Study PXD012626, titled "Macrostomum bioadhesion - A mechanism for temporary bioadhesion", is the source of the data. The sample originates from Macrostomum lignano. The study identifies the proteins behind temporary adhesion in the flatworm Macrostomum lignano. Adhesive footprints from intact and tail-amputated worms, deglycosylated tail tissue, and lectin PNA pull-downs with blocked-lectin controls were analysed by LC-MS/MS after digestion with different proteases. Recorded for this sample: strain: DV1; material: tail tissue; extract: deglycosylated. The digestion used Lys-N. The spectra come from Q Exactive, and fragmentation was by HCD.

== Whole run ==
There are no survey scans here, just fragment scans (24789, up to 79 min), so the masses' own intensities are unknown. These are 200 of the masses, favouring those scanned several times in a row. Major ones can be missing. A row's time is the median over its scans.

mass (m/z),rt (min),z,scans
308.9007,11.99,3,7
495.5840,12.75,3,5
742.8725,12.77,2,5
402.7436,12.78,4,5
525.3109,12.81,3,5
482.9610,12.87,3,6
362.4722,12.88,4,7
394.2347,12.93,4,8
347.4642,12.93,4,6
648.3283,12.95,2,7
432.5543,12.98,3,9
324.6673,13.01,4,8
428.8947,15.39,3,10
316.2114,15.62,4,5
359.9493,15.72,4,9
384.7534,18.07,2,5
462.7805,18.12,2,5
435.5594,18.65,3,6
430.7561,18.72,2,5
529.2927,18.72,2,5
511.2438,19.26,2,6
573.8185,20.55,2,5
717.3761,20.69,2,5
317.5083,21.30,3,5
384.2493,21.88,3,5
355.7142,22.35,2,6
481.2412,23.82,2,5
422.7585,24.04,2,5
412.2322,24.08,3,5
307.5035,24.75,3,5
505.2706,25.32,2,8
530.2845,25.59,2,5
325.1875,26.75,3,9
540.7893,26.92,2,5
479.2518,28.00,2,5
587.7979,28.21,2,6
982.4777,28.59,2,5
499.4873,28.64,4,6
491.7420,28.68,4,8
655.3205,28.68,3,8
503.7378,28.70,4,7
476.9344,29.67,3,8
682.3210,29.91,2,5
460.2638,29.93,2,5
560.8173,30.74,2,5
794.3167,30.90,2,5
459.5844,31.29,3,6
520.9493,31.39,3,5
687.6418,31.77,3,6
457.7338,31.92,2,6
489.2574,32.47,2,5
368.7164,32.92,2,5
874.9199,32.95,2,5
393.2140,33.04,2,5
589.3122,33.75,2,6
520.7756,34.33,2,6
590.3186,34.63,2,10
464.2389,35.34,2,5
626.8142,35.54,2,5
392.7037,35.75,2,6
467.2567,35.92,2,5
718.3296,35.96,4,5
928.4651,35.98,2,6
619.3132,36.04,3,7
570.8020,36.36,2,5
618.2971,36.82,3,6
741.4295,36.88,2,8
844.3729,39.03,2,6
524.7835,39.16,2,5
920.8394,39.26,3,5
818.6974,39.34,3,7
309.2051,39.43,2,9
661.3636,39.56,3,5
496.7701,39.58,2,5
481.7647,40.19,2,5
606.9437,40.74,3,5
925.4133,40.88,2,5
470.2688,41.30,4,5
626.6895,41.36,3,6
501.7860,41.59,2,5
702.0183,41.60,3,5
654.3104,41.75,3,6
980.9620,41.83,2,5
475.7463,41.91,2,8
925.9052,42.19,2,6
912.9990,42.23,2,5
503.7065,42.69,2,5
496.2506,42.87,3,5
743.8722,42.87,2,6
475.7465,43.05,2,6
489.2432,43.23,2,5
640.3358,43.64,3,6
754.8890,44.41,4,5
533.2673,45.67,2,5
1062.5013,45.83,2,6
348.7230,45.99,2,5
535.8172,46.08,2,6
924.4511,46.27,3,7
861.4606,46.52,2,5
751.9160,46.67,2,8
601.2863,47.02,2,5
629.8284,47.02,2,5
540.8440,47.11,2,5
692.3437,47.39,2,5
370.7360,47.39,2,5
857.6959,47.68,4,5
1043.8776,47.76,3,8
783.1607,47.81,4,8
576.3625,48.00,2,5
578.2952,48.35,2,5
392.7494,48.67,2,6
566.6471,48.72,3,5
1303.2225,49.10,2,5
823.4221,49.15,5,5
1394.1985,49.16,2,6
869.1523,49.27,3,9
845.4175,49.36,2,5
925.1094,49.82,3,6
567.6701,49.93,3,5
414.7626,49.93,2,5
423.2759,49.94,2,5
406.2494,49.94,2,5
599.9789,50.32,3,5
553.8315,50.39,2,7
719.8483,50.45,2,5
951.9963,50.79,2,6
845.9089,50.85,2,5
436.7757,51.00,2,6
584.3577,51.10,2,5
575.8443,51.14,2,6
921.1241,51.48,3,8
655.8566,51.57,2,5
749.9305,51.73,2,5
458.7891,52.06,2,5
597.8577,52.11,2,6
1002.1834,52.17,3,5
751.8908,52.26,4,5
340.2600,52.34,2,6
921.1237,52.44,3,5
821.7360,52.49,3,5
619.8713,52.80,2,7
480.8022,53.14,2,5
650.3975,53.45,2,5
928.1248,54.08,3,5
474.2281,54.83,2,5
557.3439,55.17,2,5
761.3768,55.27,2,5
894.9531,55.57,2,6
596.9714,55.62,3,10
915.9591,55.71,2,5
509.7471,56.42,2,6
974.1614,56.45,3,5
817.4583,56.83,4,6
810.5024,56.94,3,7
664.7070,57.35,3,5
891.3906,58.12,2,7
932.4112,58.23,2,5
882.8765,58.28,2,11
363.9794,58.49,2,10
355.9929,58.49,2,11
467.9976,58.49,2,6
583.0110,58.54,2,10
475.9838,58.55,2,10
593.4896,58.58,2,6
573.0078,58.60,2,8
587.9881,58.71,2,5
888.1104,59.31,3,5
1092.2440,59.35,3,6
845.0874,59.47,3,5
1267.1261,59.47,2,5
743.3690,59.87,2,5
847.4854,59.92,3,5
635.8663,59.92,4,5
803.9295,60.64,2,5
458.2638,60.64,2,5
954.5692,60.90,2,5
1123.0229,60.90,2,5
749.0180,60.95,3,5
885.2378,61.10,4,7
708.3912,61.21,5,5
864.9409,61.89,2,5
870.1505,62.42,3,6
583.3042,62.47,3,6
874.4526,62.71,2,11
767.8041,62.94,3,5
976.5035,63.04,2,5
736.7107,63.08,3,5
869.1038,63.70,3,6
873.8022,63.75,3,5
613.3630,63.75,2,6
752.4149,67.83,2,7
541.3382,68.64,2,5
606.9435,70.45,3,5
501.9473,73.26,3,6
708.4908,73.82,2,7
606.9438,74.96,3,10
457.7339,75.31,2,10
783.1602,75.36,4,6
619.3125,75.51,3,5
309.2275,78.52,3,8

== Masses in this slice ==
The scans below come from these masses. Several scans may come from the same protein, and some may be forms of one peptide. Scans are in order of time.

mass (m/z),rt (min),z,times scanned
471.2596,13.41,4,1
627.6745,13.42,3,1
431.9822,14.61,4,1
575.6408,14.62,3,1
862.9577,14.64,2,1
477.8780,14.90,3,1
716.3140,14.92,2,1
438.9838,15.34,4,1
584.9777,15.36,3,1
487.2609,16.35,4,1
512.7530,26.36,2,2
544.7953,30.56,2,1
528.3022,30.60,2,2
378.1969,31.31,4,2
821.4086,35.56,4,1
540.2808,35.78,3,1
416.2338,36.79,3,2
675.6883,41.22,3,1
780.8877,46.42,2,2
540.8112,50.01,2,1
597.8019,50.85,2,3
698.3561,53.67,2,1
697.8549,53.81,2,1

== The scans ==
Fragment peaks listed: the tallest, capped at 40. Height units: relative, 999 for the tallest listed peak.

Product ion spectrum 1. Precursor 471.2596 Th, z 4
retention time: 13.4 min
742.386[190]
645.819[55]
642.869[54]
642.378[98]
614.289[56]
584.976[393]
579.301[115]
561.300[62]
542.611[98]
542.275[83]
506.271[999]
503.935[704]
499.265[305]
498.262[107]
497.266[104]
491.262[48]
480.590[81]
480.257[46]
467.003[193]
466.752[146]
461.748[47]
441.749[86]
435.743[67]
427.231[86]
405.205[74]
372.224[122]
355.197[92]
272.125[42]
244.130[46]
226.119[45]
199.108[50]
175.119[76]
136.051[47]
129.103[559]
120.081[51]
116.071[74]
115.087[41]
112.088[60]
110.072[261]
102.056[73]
Fragment assignments: 506.27 (y8^2), 503.94 (y12^3), 129.10 (b2^2), 584.98 (y14^3), 499.27 (int. DLRN), 110.07 (immonium H), 467.00 (parent-NH3^4 M+1), 466.75 (parent-NH3^4), 372.22 (b3), 497.27 (y8-H2O^2), 542.61 (y13^3 M+1), 355.20 (b3-NH3), 427.23 (b7-NH3^2), 441.75 (y7^2), 542.28 (y13^3), 102.06 (immonium E), 435.74 (b7^2), 112.09 (immonium R-NH3), 491.26 (b8-H2O^2), 244.13 (int. KD), 226.12 (y4-H2O^2)
Potential peptides:
1) KKDLRNDERTRHELA isolated at M+1 - strong
Protein: a variant or close relative of Ras-like GTP-binding protein Rho1 (BOX15_Mlig007467g1, A0A267DTU9)

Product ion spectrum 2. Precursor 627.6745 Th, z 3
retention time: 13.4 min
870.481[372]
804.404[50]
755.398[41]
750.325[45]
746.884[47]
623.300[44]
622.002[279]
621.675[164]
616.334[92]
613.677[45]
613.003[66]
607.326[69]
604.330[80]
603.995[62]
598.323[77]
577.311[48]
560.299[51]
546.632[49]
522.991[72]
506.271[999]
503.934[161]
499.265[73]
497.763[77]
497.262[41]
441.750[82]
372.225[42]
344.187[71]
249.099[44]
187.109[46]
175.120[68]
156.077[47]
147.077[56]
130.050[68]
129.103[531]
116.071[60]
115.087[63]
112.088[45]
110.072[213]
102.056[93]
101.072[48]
Fragment assignments: 506.27 (y8^2), 129.10 (b2^2), 870.48 (b7), 622.00 (parent-NH3^3), 110.07 (immonium H), 621.68 (parent-H2O^3), 503.93 (y12^3), 102.06 (immonium E), 441.75 (y7^2), 497.76 (y8-NH3^2), 499.27 (int. DLRN), 607.33 (y5-H2O), 804.40 (y13-NH3^2), 746.88 (y12-NH3^2), 112.09 (immonium R-NH3), 372.23 (b3), 497.26 (y8-H2O^2), 755.40 (y12^2)
Potential peptides:
1) KKDLRNDERTRHELA - strong
Protein: a variant or close relative of Ras-like GTP-binding protein Rho1 (BOX15_Mlig007467g1, A0A267DTU9)

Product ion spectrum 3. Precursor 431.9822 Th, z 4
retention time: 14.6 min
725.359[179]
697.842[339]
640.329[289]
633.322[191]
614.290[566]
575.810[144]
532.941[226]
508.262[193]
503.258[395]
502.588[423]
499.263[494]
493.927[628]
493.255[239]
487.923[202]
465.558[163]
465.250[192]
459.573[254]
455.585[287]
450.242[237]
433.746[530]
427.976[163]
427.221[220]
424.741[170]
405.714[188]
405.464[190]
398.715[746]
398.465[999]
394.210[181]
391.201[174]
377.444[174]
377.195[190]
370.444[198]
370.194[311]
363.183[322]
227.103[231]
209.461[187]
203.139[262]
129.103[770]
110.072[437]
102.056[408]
Fragment assignments: no ion series assigned
Potential peptides: unidentified

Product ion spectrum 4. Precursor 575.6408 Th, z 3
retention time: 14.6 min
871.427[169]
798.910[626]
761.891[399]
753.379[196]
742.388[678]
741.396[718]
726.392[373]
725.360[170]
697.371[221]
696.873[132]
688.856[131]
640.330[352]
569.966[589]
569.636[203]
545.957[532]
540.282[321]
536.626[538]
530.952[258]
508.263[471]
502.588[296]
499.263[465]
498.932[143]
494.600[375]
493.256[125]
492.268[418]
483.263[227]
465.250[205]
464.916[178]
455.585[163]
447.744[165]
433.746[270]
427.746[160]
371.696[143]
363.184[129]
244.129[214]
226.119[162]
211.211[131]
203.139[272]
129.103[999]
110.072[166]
Fragment assignments: 741.40 (y12^2), 742.39 (b6), 798.91 (y13^2), 569.97 (parent-NH3^3), 499.26 (int. DLRN), 492.27 (y8^2), 761.89 (b12^2), 494.60 (y12^3), 726.39 (y6), 203.14 (y2), 483.26 (y8-H2O^2), 697.37 (b11^2), 244.13 (b2), 569.64 (parent-H2O^3), 753.38 (b12-NH3^2), 725.36 (b6-NH3), 871.43 (b7), 110.07 (immonium H), 226.12 (b2-H2O), 427.75 (y7^2), 371.70 (b6^2), 688.86 (b11-NH3^2), 363.18 (b6-NH3^2)
Potential peptides:
1) KDLRNDEKTRHELA - very strong
Protein: Ras-like GTP-binding protein Rho1 (BOX15_Mlig007467g1, A0A267DTU9)

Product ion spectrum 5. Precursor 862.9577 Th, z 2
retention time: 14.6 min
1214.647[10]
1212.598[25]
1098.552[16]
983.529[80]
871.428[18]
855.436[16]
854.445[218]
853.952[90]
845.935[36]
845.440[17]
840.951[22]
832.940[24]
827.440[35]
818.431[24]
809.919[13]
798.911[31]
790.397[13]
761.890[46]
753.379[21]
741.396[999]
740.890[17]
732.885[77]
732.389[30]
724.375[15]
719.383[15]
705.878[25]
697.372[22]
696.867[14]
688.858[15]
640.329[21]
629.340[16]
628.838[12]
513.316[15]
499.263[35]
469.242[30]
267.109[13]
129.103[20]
Same neutral mass as scan 4, in a different charge state and at about the same time. Recurring here: that scan's b7, b11^2, b12^2, y12^2 and y13^2.
Fragment assignments: 741.40 (y12^2), 854.45 (parent-NH3^2), 853.95 (parent-H2O^2), 983.53 (y8), 732.89 (y12-NH3^2), 761.89 (b12^2), 499.26 (int. DLRN), 798.91 (y13^2), 469.24 (y4), 732.39 (y12-H2O^2), 1212.60 (y10), 818.43 (b13^2), 697.37 (b11^2), 753.38 (b12-NH3^2), 871.43 (b7), 1098.55 (y9), 629.34 (b10^2 M+1), 724.38 (b6-H2O), 688.86 (b11-NH3^2), 513.32 (b4), 267.11 (int. HE), 809.92 (b13-NH3^2), 790.40 (y13-NH3^2), 628.84 (b10^2)
Potential peptides:
1) KDLRNDEKTRHELA - very strong
Protein: Ras-like GTP-binding protein Rho1 (BOX15_Mlig007467g1, A0A267DTU9)

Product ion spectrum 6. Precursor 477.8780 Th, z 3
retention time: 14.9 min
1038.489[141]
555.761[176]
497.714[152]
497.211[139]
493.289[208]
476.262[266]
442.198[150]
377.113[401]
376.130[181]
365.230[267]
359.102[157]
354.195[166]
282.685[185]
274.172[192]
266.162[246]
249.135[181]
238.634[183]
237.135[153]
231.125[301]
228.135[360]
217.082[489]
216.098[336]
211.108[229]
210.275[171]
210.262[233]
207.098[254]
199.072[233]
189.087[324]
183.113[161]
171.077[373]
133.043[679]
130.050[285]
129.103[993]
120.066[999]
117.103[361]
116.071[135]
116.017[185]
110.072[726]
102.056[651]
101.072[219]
Fragment assignments: 120.07 (y1), 110.07 (immonium H), 133.04 (immonium C(cam)), 102.06 (y1-H2O), 217.08 (y2-NH3), 377.11 (y3-NH3), 228.14 (int. VQ), 216.10 (y2-H2O), 365.23 (b3), 476.26 (b4-NH3), 266.16 (b2), 101.07 (immonium Q), 493.29 (b4), 238.63 (b4-NH3^2), 249.14 (b2-NH3), 376.13 (y3-H2O), 354.20 (b6^2), 237.14 (int. HV), 1038.49 (b9)
Potential peptides:
1) KHVQVDDSEC(+57.02)NT - very strong
Protein: WSC domain-containing protein (BOX15_Mlig006775g1, A0A267GSF2)

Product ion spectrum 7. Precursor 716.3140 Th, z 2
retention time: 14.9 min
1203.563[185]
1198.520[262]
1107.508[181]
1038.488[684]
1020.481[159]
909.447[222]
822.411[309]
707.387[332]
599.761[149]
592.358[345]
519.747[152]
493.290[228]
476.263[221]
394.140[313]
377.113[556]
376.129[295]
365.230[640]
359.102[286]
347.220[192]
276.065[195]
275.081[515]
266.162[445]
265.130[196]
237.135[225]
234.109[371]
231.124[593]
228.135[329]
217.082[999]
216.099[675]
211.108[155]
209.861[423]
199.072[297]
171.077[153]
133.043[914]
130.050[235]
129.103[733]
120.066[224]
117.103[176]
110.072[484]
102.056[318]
Same neutral mass as scan 6, in a different charge state and at about the same time. The peaks in common include that scan's b2, b3, b4, b9 and y1.
Fragment assignments: 217.08 (y2-NH3), 133.04 (immonium C(cam)), 1038.49 (b9), 216.10 (y2-H2O), 365.23 (b3), 377.11 (y3-NH3), 275.08 (int. C(+57.02)N), 110.07 (immonium H), 266.16 (b2), 234.11 (y2), 592.36 (b5), 707.39 (b6), 228.14 (int. VQ), 102.06 (y1-H2O), 394.14 (y3), 822.41 (b7), 376.13 (y3-H2O), 1198.52 (b10), 493.29 (b4), 237.14 (int. HV), 120.07 (y1), 909.45 (b8), 476.26 (b4-NH3), 347.22 (b3-H2O), 1020.48 (b9-H2O), 519.75 (b9^2), 599.76 (b10^2)
Potential peptides:
1) KHVQVDDSEC(+57.02)NT - very strong
Protein: WSC domain-containing protein (BOX15_Mlig006775g1, A0A267GSF2)

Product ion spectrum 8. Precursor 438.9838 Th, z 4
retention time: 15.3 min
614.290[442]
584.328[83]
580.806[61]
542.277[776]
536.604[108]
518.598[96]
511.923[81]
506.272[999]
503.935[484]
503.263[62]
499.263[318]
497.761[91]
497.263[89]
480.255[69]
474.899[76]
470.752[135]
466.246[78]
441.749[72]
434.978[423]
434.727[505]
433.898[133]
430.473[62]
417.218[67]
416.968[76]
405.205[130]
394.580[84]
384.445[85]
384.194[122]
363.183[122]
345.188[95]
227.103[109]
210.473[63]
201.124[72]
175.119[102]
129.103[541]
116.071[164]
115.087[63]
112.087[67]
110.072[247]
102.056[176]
Relative to scan 2, the neutral mass is about 128.10 Da lighter. Shared peaks include that scan's y7^2, y8^2 and y12^3.
Fragment assignments: 506.27 (y8^2), 542.28 (y13^3), 434.73 (parent-NH3^4), 503.94 (y12^3), 434.98 (parent-NH3^4 M+1), 499.26 (int. DLRN), 110.07 (immonium H), 102.06 (immonium E), 363.18 (b6-NH3^2), 227.10 (b2-NH3), 497.76 (y8-NH3^2), 497.26 (y8-H2O^2), 441.75 (y7^2), 112.09 (immonium R-NH3)
Potential peptides:
1) KDLRNDERTRHELA - strong
Protein: a variant or close relative of Ras-like GTP-binding protein Rho1 (BOX15_Mlig007467g1, A0A267DTU9)

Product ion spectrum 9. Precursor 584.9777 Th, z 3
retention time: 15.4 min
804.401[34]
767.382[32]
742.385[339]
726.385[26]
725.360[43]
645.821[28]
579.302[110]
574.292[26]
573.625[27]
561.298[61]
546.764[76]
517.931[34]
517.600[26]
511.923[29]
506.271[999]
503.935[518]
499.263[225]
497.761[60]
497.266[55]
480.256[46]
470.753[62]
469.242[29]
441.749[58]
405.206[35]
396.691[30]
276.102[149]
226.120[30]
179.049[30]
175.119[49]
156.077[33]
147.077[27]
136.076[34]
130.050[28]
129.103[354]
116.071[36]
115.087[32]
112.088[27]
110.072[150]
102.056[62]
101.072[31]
The same neutral mass as scan 8, in a different charge state and at about the same time. Recurring here: that scan's y7^2, y8^2 and y12^3.
Fragment assignments: 506.27 (y8^2), 503.94 (y12^3), 742.39 (b6), 499.26 (int. DLRN), 110.07 (immonium H), 579.30 (parent-NH3^3), 102.06 (immonium E), 497.76 (y8-NH3^2), 441.75 (y7^2), 497.27 (y8-H2O^2), 725.36 (b6-NH3), 804.40 (y13-NH3^2), 767.38 (b12-NH3^2), 226.12 (b2-H2O), 469.24 (y4), 112.09 (immonium R-NH3), 726.39 (y6)
Potential peptides:
1) KDLRNDERTRHELA - strong
Protein: a variant or close relative of Ras-like GTP-binding protein Rho1 (BOX15_Mlig007467g1, A0A267DTU9)

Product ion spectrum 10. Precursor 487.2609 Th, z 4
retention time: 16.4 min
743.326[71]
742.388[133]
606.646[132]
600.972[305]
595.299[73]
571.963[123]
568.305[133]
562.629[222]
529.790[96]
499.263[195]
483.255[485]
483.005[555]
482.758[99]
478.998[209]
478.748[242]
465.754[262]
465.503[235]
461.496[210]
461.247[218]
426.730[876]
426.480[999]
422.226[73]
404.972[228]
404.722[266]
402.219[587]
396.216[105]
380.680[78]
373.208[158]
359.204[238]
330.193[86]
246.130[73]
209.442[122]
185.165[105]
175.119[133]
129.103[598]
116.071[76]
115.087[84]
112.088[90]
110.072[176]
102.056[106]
Fragment assignments: 426.48 (y14^4), 426.73 (y14^4 M+1), 402.22 (y10^3), 483.01 (parent-NH3^4), 483.26 (parent-NH3^4 M+1), 359.20 (y9^3), 499.26 (int. DLRN), 568.31 (y14^3), 742.39 (b6), 606.65 (y15^3), 102.06 (immonium E), 482.76 (parent-H2O^4), 529.79 (y9-NH3^2), 112.09 (immonium R-NH3), 330.19 (y8^3)
Potential peptides:
1) KDLRNDESTRRELARS - strong
Protein: a variant or close relative of Ras-like GTP-binding protein Rho1 (BOX15_Mlig007467g1, A0A267DTU9)

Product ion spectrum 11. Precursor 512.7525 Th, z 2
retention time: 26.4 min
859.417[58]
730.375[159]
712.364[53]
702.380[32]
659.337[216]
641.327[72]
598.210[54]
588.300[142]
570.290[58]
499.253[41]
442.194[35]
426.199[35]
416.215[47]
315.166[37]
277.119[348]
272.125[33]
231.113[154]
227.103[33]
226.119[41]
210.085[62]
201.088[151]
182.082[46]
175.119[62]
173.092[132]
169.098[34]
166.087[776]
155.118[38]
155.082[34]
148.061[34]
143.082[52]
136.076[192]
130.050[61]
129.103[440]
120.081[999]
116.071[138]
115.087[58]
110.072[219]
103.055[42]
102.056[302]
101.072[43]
Fragment assignments: 120.08 (immonium F), 166.09 (y1), 277.12 (y2-H2O), 102.06 (immonium E), 659.34 (b7), 730.38 (b8), 201.09 (int. EA), 588.30 (b6), 173.09 (int. AT), 641.33 (b7-H2O), 859.42 (b9), 115.09 (int. AA-CO), 570.29 (b6-H2O), 712.36 (b8-H2O), 143.08 (int. AA), 416.22 (b4), 499.25 (b5-H2O), 315.17 (int. ATAA), 155.08 (int. AT-H2O), 272.13 (int. AAE), 702.38 (a8)
Potential peptides:
1) KSEATAAAEF - very strong
Protein: Uncharacterized protein (BOX15_Mlig007627g1, A0A267ENW8)

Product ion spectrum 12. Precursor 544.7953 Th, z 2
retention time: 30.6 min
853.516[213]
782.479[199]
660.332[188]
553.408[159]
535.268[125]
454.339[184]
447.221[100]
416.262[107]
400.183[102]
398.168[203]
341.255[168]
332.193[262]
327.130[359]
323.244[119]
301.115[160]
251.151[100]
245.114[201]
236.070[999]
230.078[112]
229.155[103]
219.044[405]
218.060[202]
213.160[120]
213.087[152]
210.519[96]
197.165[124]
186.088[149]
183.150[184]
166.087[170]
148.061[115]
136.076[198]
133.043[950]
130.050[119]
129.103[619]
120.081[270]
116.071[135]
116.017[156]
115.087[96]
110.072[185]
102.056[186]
Fragment assignments: 236.07 (y2), 133.04 (immonium C(cam)), 853.52 (b9), 218.06 (y2-H2O), 782.48 (b8), 454.34 (b4), 341.26 (b3), 301.12 (int. GDGA), 553.41 (b5), 323.24 (b3-H2O), 230.08 (int. GDG)
Potential peptides:
1) KLVIVGDGAC(+57.02)G - very strong
Protein: Ras-like GTP-binding protein Rho1 (BOX15_Mlig007467g1, A0A267DTU9)

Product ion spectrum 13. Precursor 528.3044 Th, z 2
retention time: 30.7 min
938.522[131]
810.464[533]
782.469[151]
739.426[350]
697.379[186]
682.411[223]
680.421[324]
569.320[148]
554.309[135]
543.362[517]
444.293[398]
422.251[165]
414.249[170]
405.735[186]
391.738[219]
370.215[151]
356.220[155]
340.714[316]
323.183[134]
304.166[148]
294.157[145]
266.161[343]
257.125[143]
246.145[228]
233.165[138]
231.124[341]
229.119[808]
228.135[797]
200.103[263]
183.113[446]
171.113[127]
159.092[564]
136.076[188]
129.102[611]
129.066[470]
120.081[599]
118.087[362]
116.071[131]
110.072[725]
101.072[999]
Fragment assignments: 101.07 (immonium Q), 229.12 (y2-NH3), 228.14 (y2-H2O), 110.07 (immonium H), 120.08 (immonium F), 810.46 (b8), 118.09 (y1), 739.43 (b7), 266.16 (b2), 246.15 (y2), 682.41 (b6), 405.74 (b8^2), 422.25 (b4), 782.47 (a8), 370.22 (b7^2), 304.17 (int. GVF), 569.32 (b5), 294.16 (int. HGV), 257.13 (int. GAQ), 323.18 (b3), 938.52 (b9)
Potential peptides:
1) KHGVFLGAQV - very strong
Protein: Uncharacterized protein (BOX15_Mlig007627g1, A0A267ENW8)

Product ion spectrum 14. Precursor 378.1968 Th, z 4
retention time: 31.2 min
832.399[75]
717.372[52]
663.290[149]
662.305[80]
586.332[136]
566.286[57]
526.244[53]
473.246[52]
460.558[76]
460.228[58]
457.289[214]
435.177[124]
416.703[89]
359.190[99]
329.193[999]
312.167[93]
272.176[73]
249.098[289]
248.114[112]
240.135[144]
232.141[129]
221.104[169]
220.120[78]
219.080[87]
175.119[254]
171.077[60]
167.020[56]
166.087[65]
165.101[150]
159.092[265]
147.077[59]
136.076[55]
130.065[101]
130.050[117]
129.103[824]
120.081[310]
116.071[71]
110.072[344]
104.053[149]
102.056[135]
Fragment assignments: 329.19 (y3), 110.07 (immonium H), 159.09 (immonium W), 175.12 (y1), 457.29 (y4), 165.10 (y3^2), 104.05 (immonium M), 586.33 (y5), 102.06 (immonium E), 232.14 (y2), 359.19 (y6^2), 312.17 (y3-NH3), 416.70 (y7^2), 832.40 (y7), 566.29 (y9^2), 473.25 (y8^2), 717.37 (y6)
Potential peptides:
1) LQHWLDMEKPGR - very strong
Protein: Uncharacterized protein (BOX15_Mlig007627g1, A0A267ENW8)

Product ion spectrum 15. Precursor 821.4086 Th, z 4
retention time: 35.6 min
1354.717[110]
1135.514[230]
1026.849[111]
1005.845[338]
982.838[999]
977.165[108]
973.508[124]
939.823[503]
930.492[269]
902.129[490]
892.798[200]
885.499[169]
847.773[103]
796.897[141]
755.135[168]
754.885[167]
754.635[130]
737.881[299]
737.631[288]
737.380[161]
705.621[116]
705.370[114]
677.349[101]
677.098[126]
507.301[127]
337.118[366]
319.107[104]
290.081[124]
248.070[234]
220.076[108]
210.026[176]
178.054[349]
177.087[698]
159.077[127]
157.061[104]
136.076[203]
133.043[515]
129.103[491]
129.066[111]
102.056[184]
Fragment assignments: 982.84 (b26^3), 177.09 (y2), 133.04 (immonium C(cam)), 939.82 (b25^3), 902.13 (b24^3), 337.12 (y3), 248.07 (int. C(+57.02)S), 1135.51 (y21^2), 136.08 (immonium Y), 102.06 (immonium E), 885.50 (b7), 159.08 (y2-H2O), 507.30 (b8^2), 290.08 (int. EC(+57.02)), 129.07 (int. GA), 1354.72 (b11), 220.08 (int. C(+57.02)S-CO), 319.11 (y3-H2O), 847.77 (b23^3)
Potential peptides:
1) KMRQELVKPEDGRAMAERIGASSYIEC(+57.02)SA - strong
Protein: Ras-like GTP-binding protein Rho1 (BOX15_Mlig007467g1, A0A267DTU9)

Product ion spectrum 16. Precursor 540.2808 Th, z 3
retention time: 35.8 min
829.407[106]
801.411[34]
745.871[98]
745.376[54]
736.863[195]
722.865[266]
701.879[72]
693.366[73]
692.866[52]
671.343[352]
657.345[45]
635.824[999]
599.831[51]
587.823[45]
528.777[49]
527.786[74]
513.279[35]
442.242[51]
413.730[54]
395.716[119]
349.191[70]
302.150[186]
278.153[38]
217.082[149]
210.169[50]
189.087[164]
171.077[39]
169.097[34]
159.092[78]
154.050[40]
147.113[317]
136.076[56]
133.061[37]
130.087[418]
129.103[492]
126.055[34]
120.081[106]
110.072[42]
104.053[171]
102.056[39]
Fragment assignments: 635.82 (b11^2), 129.10 (y1-H2O), 130.09 (y1-NH3), 671.34 (b12^2), 147.11 (y1), 736.86 (b13^2), 104.05 (immonium M), 189.09 (a2), 217.08 (b2), 395.72 (y7^2), 829.41 (b7), 693.37 (y12-NH3^2), 701.88 (y12^2), 349.19 (y3), 692.87 (y12-H2O^2), 442.24 (int. ARVD), 528.78 (b9^2), 587.82 (y10^2), 102.06 (immonium E), 278.15 (y2), 801.41 (a7)
Potential peptides:
1) SELDRVEARVDAMK - very strong
Protein: Uncharacterized protein (BOX15_Mlig007627g1, A0A267ENW8)

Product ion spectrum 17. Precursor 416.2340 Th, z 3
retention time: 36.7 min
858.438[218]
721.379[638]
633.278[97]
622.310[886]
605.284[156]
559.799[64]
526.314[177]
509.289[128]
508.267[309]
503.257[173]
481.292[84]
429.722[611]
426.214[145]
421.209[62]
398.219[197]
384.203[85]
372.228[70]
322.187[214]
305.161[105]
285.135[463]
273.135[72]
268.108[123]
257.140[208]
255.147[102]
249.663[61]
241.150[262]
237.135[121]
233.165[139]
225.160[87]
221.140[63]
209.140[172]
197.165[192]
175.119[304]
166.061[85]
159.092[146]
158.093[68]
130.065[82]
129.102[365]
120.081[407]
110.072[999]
Fragment assignments: 110.07 (immonium H), 622.31 (y4), 721.38 (y5), 429.72 (y6^2), 285.14 (int. FH), 120.08 (immonium F), 508.27 (y3), 175.12 (y1), 858.44 (y6), 322.19 (y2), 257.14 (int. FH-CO), 398.22 (int. IFH), 526.31 (b4), 503.26 (y7^2), 209.14 (int. HV-CO), 605.28 (y4-NH3), 159.09 (immonium W), 509.29 (b4-NH3), 237.14 (int. HV), 305.16 (y2-NH3), 255.15 (b4-NH3^2), 225.16 (b2-NH3), 384.20 (int. FHV), 372.23 (b3-NH3), 158.09 (y1-NH3), 559.80 (y8^2), 421.21 (y6-NH3^2)
Potential peptides:
1) KIFHVNWFR - very strong
Protein: Uncharacterized protein (BOX15_Mlig007627g1, A0A267ENW8)

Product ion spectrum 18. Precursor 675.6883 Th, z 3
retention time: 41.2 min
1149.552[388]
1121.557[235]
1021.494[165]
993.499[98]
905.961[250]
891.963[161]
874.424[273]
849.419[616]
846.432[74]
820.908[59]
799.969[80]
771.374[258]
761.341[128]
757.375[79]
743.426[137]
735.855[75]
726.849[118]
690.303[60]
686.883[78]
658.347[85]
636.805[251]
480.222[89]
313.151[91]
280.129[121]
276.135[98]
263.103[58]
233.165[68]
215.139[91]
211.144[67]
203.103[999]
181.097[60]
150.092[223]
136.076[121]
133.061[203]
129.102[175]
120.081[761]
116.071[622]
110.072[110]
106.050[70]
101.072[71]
Fragment assignments: 116.07 (y1), 849.42 (b16^2), 771.37 (b14^2), 636.81 (b11^2), 905.96 (b17^2), 726.85 (b13-H2O^2), 215.14 (y2), 480.22 (b8^2), 658.35 (b5), 735.86 (b13^2), 820.91 (b15^2)
Potential peptides:
1) MRRVDGEDIAEPTAVGLVP - very strong
Protein: Uncharacterized protein (BOX15_Mlig007627g1, A0A267ENW8)

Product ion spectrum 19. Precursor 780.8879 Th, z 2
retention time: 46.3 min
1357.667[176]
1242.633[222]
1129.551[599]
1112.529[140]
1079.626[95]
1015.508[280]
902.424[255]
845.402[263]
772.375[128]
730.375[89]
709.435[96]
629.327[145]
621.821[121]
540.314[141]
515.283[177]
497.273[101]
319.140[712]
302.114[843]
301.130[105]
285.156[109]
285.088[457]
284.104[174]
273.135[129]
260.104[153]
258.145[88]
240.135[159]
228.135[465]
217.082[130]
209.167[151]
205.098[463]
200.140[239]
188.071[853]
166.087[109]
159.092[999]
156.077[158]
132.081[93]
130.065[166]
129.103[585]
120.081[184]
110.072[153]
Fragment assignments: 159.09 (immonium W), 302.11 (y2-NH3), 319.14 (y2), 1129.55 (b11), 228.14 (int. IN), 205.10 (y1), 1015.51 (b10), 845.40 (b8), 902.42 (b9), 200.14 (int. IN-CO), 1242.63 (b12), 515.28 (b5), 240.14 (b2-H2O), 629.33 (b6), 1112.53 (b11-NH3), 217.08 (int. TD), 772.38 (parent-NH3^2), 621.82 (b12^2), 285.16 (int. GLN), 301.13 (y2-H2O), 497.27 (b5-H2O), 730.38 (b7), 258.15 (b2)
Potential peptides:
1) KEGSINTDGLNINW - very strong
Protein: Uncharacterized protein (BOX15_Mlig007627g1, A0A267ENW8)

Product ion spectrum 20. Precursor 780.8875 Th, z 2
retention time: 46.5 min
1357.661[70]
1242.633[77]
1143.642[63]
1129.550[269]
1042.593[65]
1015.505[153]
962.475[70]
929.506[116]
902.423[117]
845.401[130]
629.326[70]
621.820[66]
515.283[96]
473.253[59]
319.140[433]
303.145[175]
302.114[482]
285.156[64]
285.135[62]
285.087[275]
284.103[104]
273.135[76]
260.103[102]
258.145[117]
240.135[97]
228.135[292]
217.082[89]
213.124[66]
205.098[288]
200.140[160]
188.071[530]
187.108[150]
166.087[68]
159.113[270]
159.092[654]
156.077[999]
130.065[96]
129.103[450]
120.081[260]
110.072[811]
The same precursor as scan 19 and at about the same time. The peaks in common include that scan's b8, b9, b10, b11, b12, b12^2, y1 and y2.
Fragment assignments: 159.09 (immonium W), 302.11 (y2-NH3), 319.14 (y2), 205.10 (y1), 1129.55 (b11), 1015.51 (b10), 845.40 (b8), 258.15 (b2), 902.42 (b9), 240.14 (b2-H2O), 515.28 (b5), 1242.63 (b12), 629.33 (b6), 621.82 (b12^2), 285.16 (int. GLN)
Potential peptides:
1) KEGSINTDGLNINW - very strong
Protein: Uncharacterized protein (BOX15_Mlig007627g1, A0A267ENW8)

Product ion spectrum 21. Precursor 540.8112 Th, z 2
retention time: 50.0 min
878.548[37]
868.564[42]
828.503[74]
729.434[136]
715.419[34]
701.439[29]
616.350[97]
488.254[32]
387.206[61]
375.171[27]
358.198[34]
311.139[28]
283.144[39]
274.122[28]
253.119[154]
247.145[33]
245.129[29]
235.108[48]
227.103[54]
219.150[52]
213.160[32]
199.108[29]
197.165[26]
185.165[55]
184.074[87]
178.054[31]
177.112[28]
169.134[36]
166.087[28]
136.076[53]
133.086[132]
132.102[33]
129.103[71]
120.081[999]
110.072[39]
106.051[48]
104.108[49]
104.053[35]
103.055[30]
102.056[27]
Fragment assignments: 120.08 (immonium F), 253.12 (y2), 729.43 (b6), 616.35 (b5), 828.50 (b7), 387.21 (int. C(+57.02)LL), 185.17 (int. IV-CO), 219.15 (int. VF-CO), 235.11 (y2-H2O), 106.05 (y1), 247.15 (int. VF), 488.25 (int. TC(+57.02)LL), 213.16 (int. IV), 701.44 (a6), 274.12 (int. C(+57.02)L), 375.17 (int. TC(+57.02)L)
Potential peptides:
1) KTC(+57.02)LLIVFS - very strong
Protein: Ras-like GTP-binding protein Rho1 (BOX15_Mlig007467g1, A0A267DTU9)

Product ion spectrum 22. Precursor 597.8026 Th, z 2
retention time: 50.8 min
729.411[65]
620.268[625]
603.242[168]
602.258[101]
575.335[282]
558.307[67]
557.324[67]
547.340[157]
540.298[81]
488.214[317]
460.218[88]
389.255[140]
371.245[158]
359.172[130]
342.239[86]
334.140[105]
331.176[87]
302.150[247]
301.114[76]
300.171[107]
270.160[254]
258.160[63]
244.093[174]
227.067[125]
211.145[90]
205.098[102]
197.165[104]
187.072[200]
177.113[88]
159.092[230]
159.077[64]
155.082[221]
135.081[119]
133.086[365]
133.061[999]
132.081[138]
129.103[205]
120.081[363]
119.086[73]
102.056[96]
Fragment assignments: 133.06 (y1), 620.27 (y6), 120.08 (immonium F), 488.21 (int. PGFGE), 575.34 (b4), 302.15 (int. PGF), 159.09 (immonium W), 155.08 (int. PG), 187.07 (int. GE), 244.09 (y2-H2O), 603.24 (y6-NH3), 371.25 (b3-H2O), 547.34 (a4), 389.26 (b3), 359.17 (int. PGFG), 300.17 (int. LW), 334.14 (int. FGE), 205.10 (int. GF), 602.26 (y6-H2O), 102.06 (immonium E), 301.11 (y3-H2O), 558.31 (b4-NH3), 557.32 (b4-H2O), 729.41 (b6), 159.08 (int. GE-CO), 258.16 (b2-H2O)
Potential peptides:
1) KFLWPGFGEN - strong
Protein: Uncharacterized protein (BOX15_Mlig007627g1, A0A267ENW8)

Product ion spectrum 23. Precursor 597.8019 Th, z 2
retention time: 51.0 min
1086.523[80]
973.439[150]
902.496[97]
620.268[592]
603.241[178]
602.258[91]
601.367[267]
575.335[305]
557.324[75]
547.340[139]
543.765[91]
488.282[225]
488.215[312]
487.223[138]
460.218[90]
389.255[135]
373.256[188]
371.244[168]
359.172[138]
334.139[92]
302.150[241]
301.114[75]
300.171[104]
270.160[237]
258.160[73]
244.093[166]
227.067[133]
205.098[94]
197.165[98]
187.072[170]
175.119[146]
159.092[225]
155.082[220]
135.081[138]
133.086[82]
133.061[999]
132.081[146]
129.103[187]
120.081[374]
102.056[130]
Same precursor as scan 22 and at about the same time. Recurring here: scan 22's b3, b4, y1 and y6.
Fragment assignments: 133.06 (y1), 620.27 (y6), 120.08 (immonium F), 488.22 (int. PGFGE), 575.34 (b4), 302.15 (int. PGF), 159.09 (immonium W), 155.08 (int. PG), 603.24 (y6-NH3), 187.07 (int. GE), 371.24 (b3-H2O), 244.09 (y2-H2O), 547.34 (a4), 359.17 (int. PGFG), 389.26 (b3), 102.06 (immonium E), 300.17 (int. LW), 205.10 (int. GF), 334.14 (int. FGE), 602.26 (y6-H2O), 301.11 (y3-H2O), 557.32 (b4-H2O), 258.16 (b2-H2O)
Potential peptides:
1) KFLWPGFGEN - strong
Protein: Uncharacterized protein (BOX15_Mlig007627g1, A0A267ENW8)

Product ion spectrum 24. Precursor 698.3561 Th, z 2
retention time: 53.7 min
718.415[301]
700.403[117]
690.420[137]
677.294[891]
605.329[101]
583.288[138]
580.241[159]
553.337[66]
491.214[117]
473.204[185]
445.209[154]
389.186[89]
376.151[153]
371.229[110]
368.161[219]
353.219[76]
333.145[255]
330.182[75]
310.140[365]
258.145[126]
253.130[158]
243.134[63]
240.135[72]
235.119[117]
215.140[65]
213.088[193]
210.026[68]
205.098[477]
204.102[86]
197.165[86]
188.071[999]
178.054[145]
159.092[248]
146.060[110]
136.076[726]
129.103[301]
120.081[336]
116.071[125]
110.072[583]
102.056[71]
Fragment assignments: 677.29 (y5), 136.08 (immonium Y), 205.10 (y1), 310.14 (int. PPD), 120.08 (immonium F), 718.42 (b6), 159.09 (immonium W), 368.16 (y2), 213.09 (int. PD), 473.20 (int. PPDY), 580.24 (y4), 376.15 (int. PDY), 690.42 (a6), 258.15 (b2), 700.40 (b6-H2O), 371.23 (b3), 605.33 (b5), 353.22 (b3-H2O), 240.14 (b2-H2O), 102.06 (immonium E), 215.14 (int. EL-CO), 243.13 (int. EL)
Potential peptides:
1) KELFSIPPDYW isolated at M+1 - very strong
Protein: Uncharacterized protein (BOX15_Mlig007627g1, A0A267ENW8)

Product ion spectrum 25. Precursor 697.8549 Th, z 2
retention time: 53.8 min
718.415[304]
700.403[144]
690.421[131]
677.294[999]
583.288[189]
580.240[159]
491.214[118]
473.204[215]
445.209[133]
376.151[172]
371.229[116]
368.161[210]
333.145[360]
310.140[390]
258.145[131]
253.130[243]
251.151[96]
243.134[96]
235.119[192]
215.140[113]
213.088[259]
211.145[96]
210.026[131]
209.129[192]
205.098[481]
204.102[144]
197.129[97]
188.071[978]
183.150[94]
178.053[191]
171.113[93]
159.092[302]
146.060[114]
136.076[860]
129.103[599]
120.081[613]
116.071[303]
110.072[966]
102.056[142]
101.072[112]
Fragment assignments: 677.29 (y5), 136.08 (immonium Y), 120.08 (immonium F), 205.10 (y1), 310.14 (int. PPD), 718.42 (b6), 159.09 (immonium W), 473.20 (int. PPDY), 368.16 (y2), 376.15 (int. PDY), 580.24 (y4), 700.40 (b6-H2O), 102.06 (immonium E), 258.15 (b2), 690.42 (a6), 371.23 (b3)
Potential peptides:
1) KELFSIPPDYW - very strong
Protein: Uncharacterized protein (BOX15_Mlig007627g1, A0A267ENW8)

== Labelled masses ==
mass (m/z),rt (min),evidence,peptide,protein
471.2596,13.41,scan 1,KKDLRNDERTRHELA isolated at M+1,a variant or close relative of Ras-like GTP-binding protein Rho1 (A0A267DTU9)
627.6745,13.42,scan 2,KKDLRNDERTRHELA,a variant or close relative of Ras-like GTP-binding protein Rho1 (A0A267DTU9)
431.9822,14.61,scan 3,unknown,-
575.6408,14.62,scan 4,KDLRNDEKTRHELA,Ras-like GTP-binding protein Rho1 (A0A267DTU9)
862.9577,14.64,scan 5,KDLRNDEKTRHELA,Ras-like GTP-binding protein Rho1 (A0A267DTU9)
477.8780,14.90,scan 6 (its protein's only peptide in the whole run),KHVQVDDSEC(+57.02)NT,WSC domain-containing protein (A0A267GSF2) (rests on one peptide)
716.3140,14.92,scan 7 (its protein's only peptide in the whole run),KHVQVDDSEC(+57.02)NT,WSC domain-containing protein (A0A267GSF2) (rests on one peptide)
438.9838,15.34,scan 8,KDLRNDERTRHELA,a variant or close relative of Ras-like GTP-binding protein Rho1 (A0A267DTU9)
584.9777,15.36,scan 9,KDLRNDERTRHELA,a variant or close relative of Ras-like GTP-binding protein Rho1 (A0A267DTU9)
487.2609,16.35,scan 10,KDLRNDESTRRELARS,a variant or close relative of Ras-like GTP-binding protein Rho1 (A0A267DTU9)
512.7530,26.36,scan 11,KSEATAAAEF,Uncharacterized protein (A0A267ENW8)
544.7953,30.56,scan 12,KLVIVGDGAC(+57.02)G,Ras-like GTP-binding protein Rho1 (A0A267DTU9)
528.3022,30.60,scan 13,KHGVFLGAQV,Uncharacterized protein (A0A267ENW8)
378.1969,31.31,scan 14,LQHWLDMEKPGR,Uncharacterized protein (A0A267ENW8)
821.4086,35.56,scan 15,KMRQELVKPEDGRAMAERIGASSYIEC(+57.02)SA,Ras-like GTP-binding protein Rho1 (A0A267DTU9)
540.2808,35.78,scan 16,SELDRVEARVDAMK,Uncharacterized protein (A0A267ENW8)
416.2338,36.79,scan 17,KIFHVNWFR,Uncharacterized protein (A0A267ENW8)
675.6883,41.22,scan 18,MRRVDGEDIAEPTAVGLVP,Uncharacterized protein (A0A267ENW8)
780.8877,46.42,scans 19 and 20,KEGSINTDGLNINW,Uncharacterized protein (A0A267ENW8)
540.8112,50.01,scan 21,KTC(+57.02)LLIVFS,Ras-like GTP-binding protein Rho1 (A0A267DTU9)
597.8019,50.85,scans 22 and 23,KFLWPGFGEN,Uncharacterized protein (A0A267ENW8)
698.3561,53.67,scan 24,KELFSIPPDYW isolated at M+1,Uncharacterized protein (A0A267ENW8)
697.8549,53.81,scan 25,KELFSIPPDYW,Uncharacterized protein (A0A267ENW8)

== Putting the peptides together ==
- Scans 1, 2, 4, 5, 8, 9, 10, 12, 15 and 21: 7 peptides of Ras-like GTP-binding protein Rho1 (BOX15_Mlig007467g1, A0A267DTU9) or of its close relatives.
- Scans 11, 13, 14, 16, 17, 18, 19, 20, 22, 23, 24 and 25: 9 peptides of Uncharacterized protein (BOX15_Mlig007627g1, A0A267ENW8). These scans cover residues 463-482, 506-517, 521-529, 535-544, 552-595 and 620-633 of its 633 residues.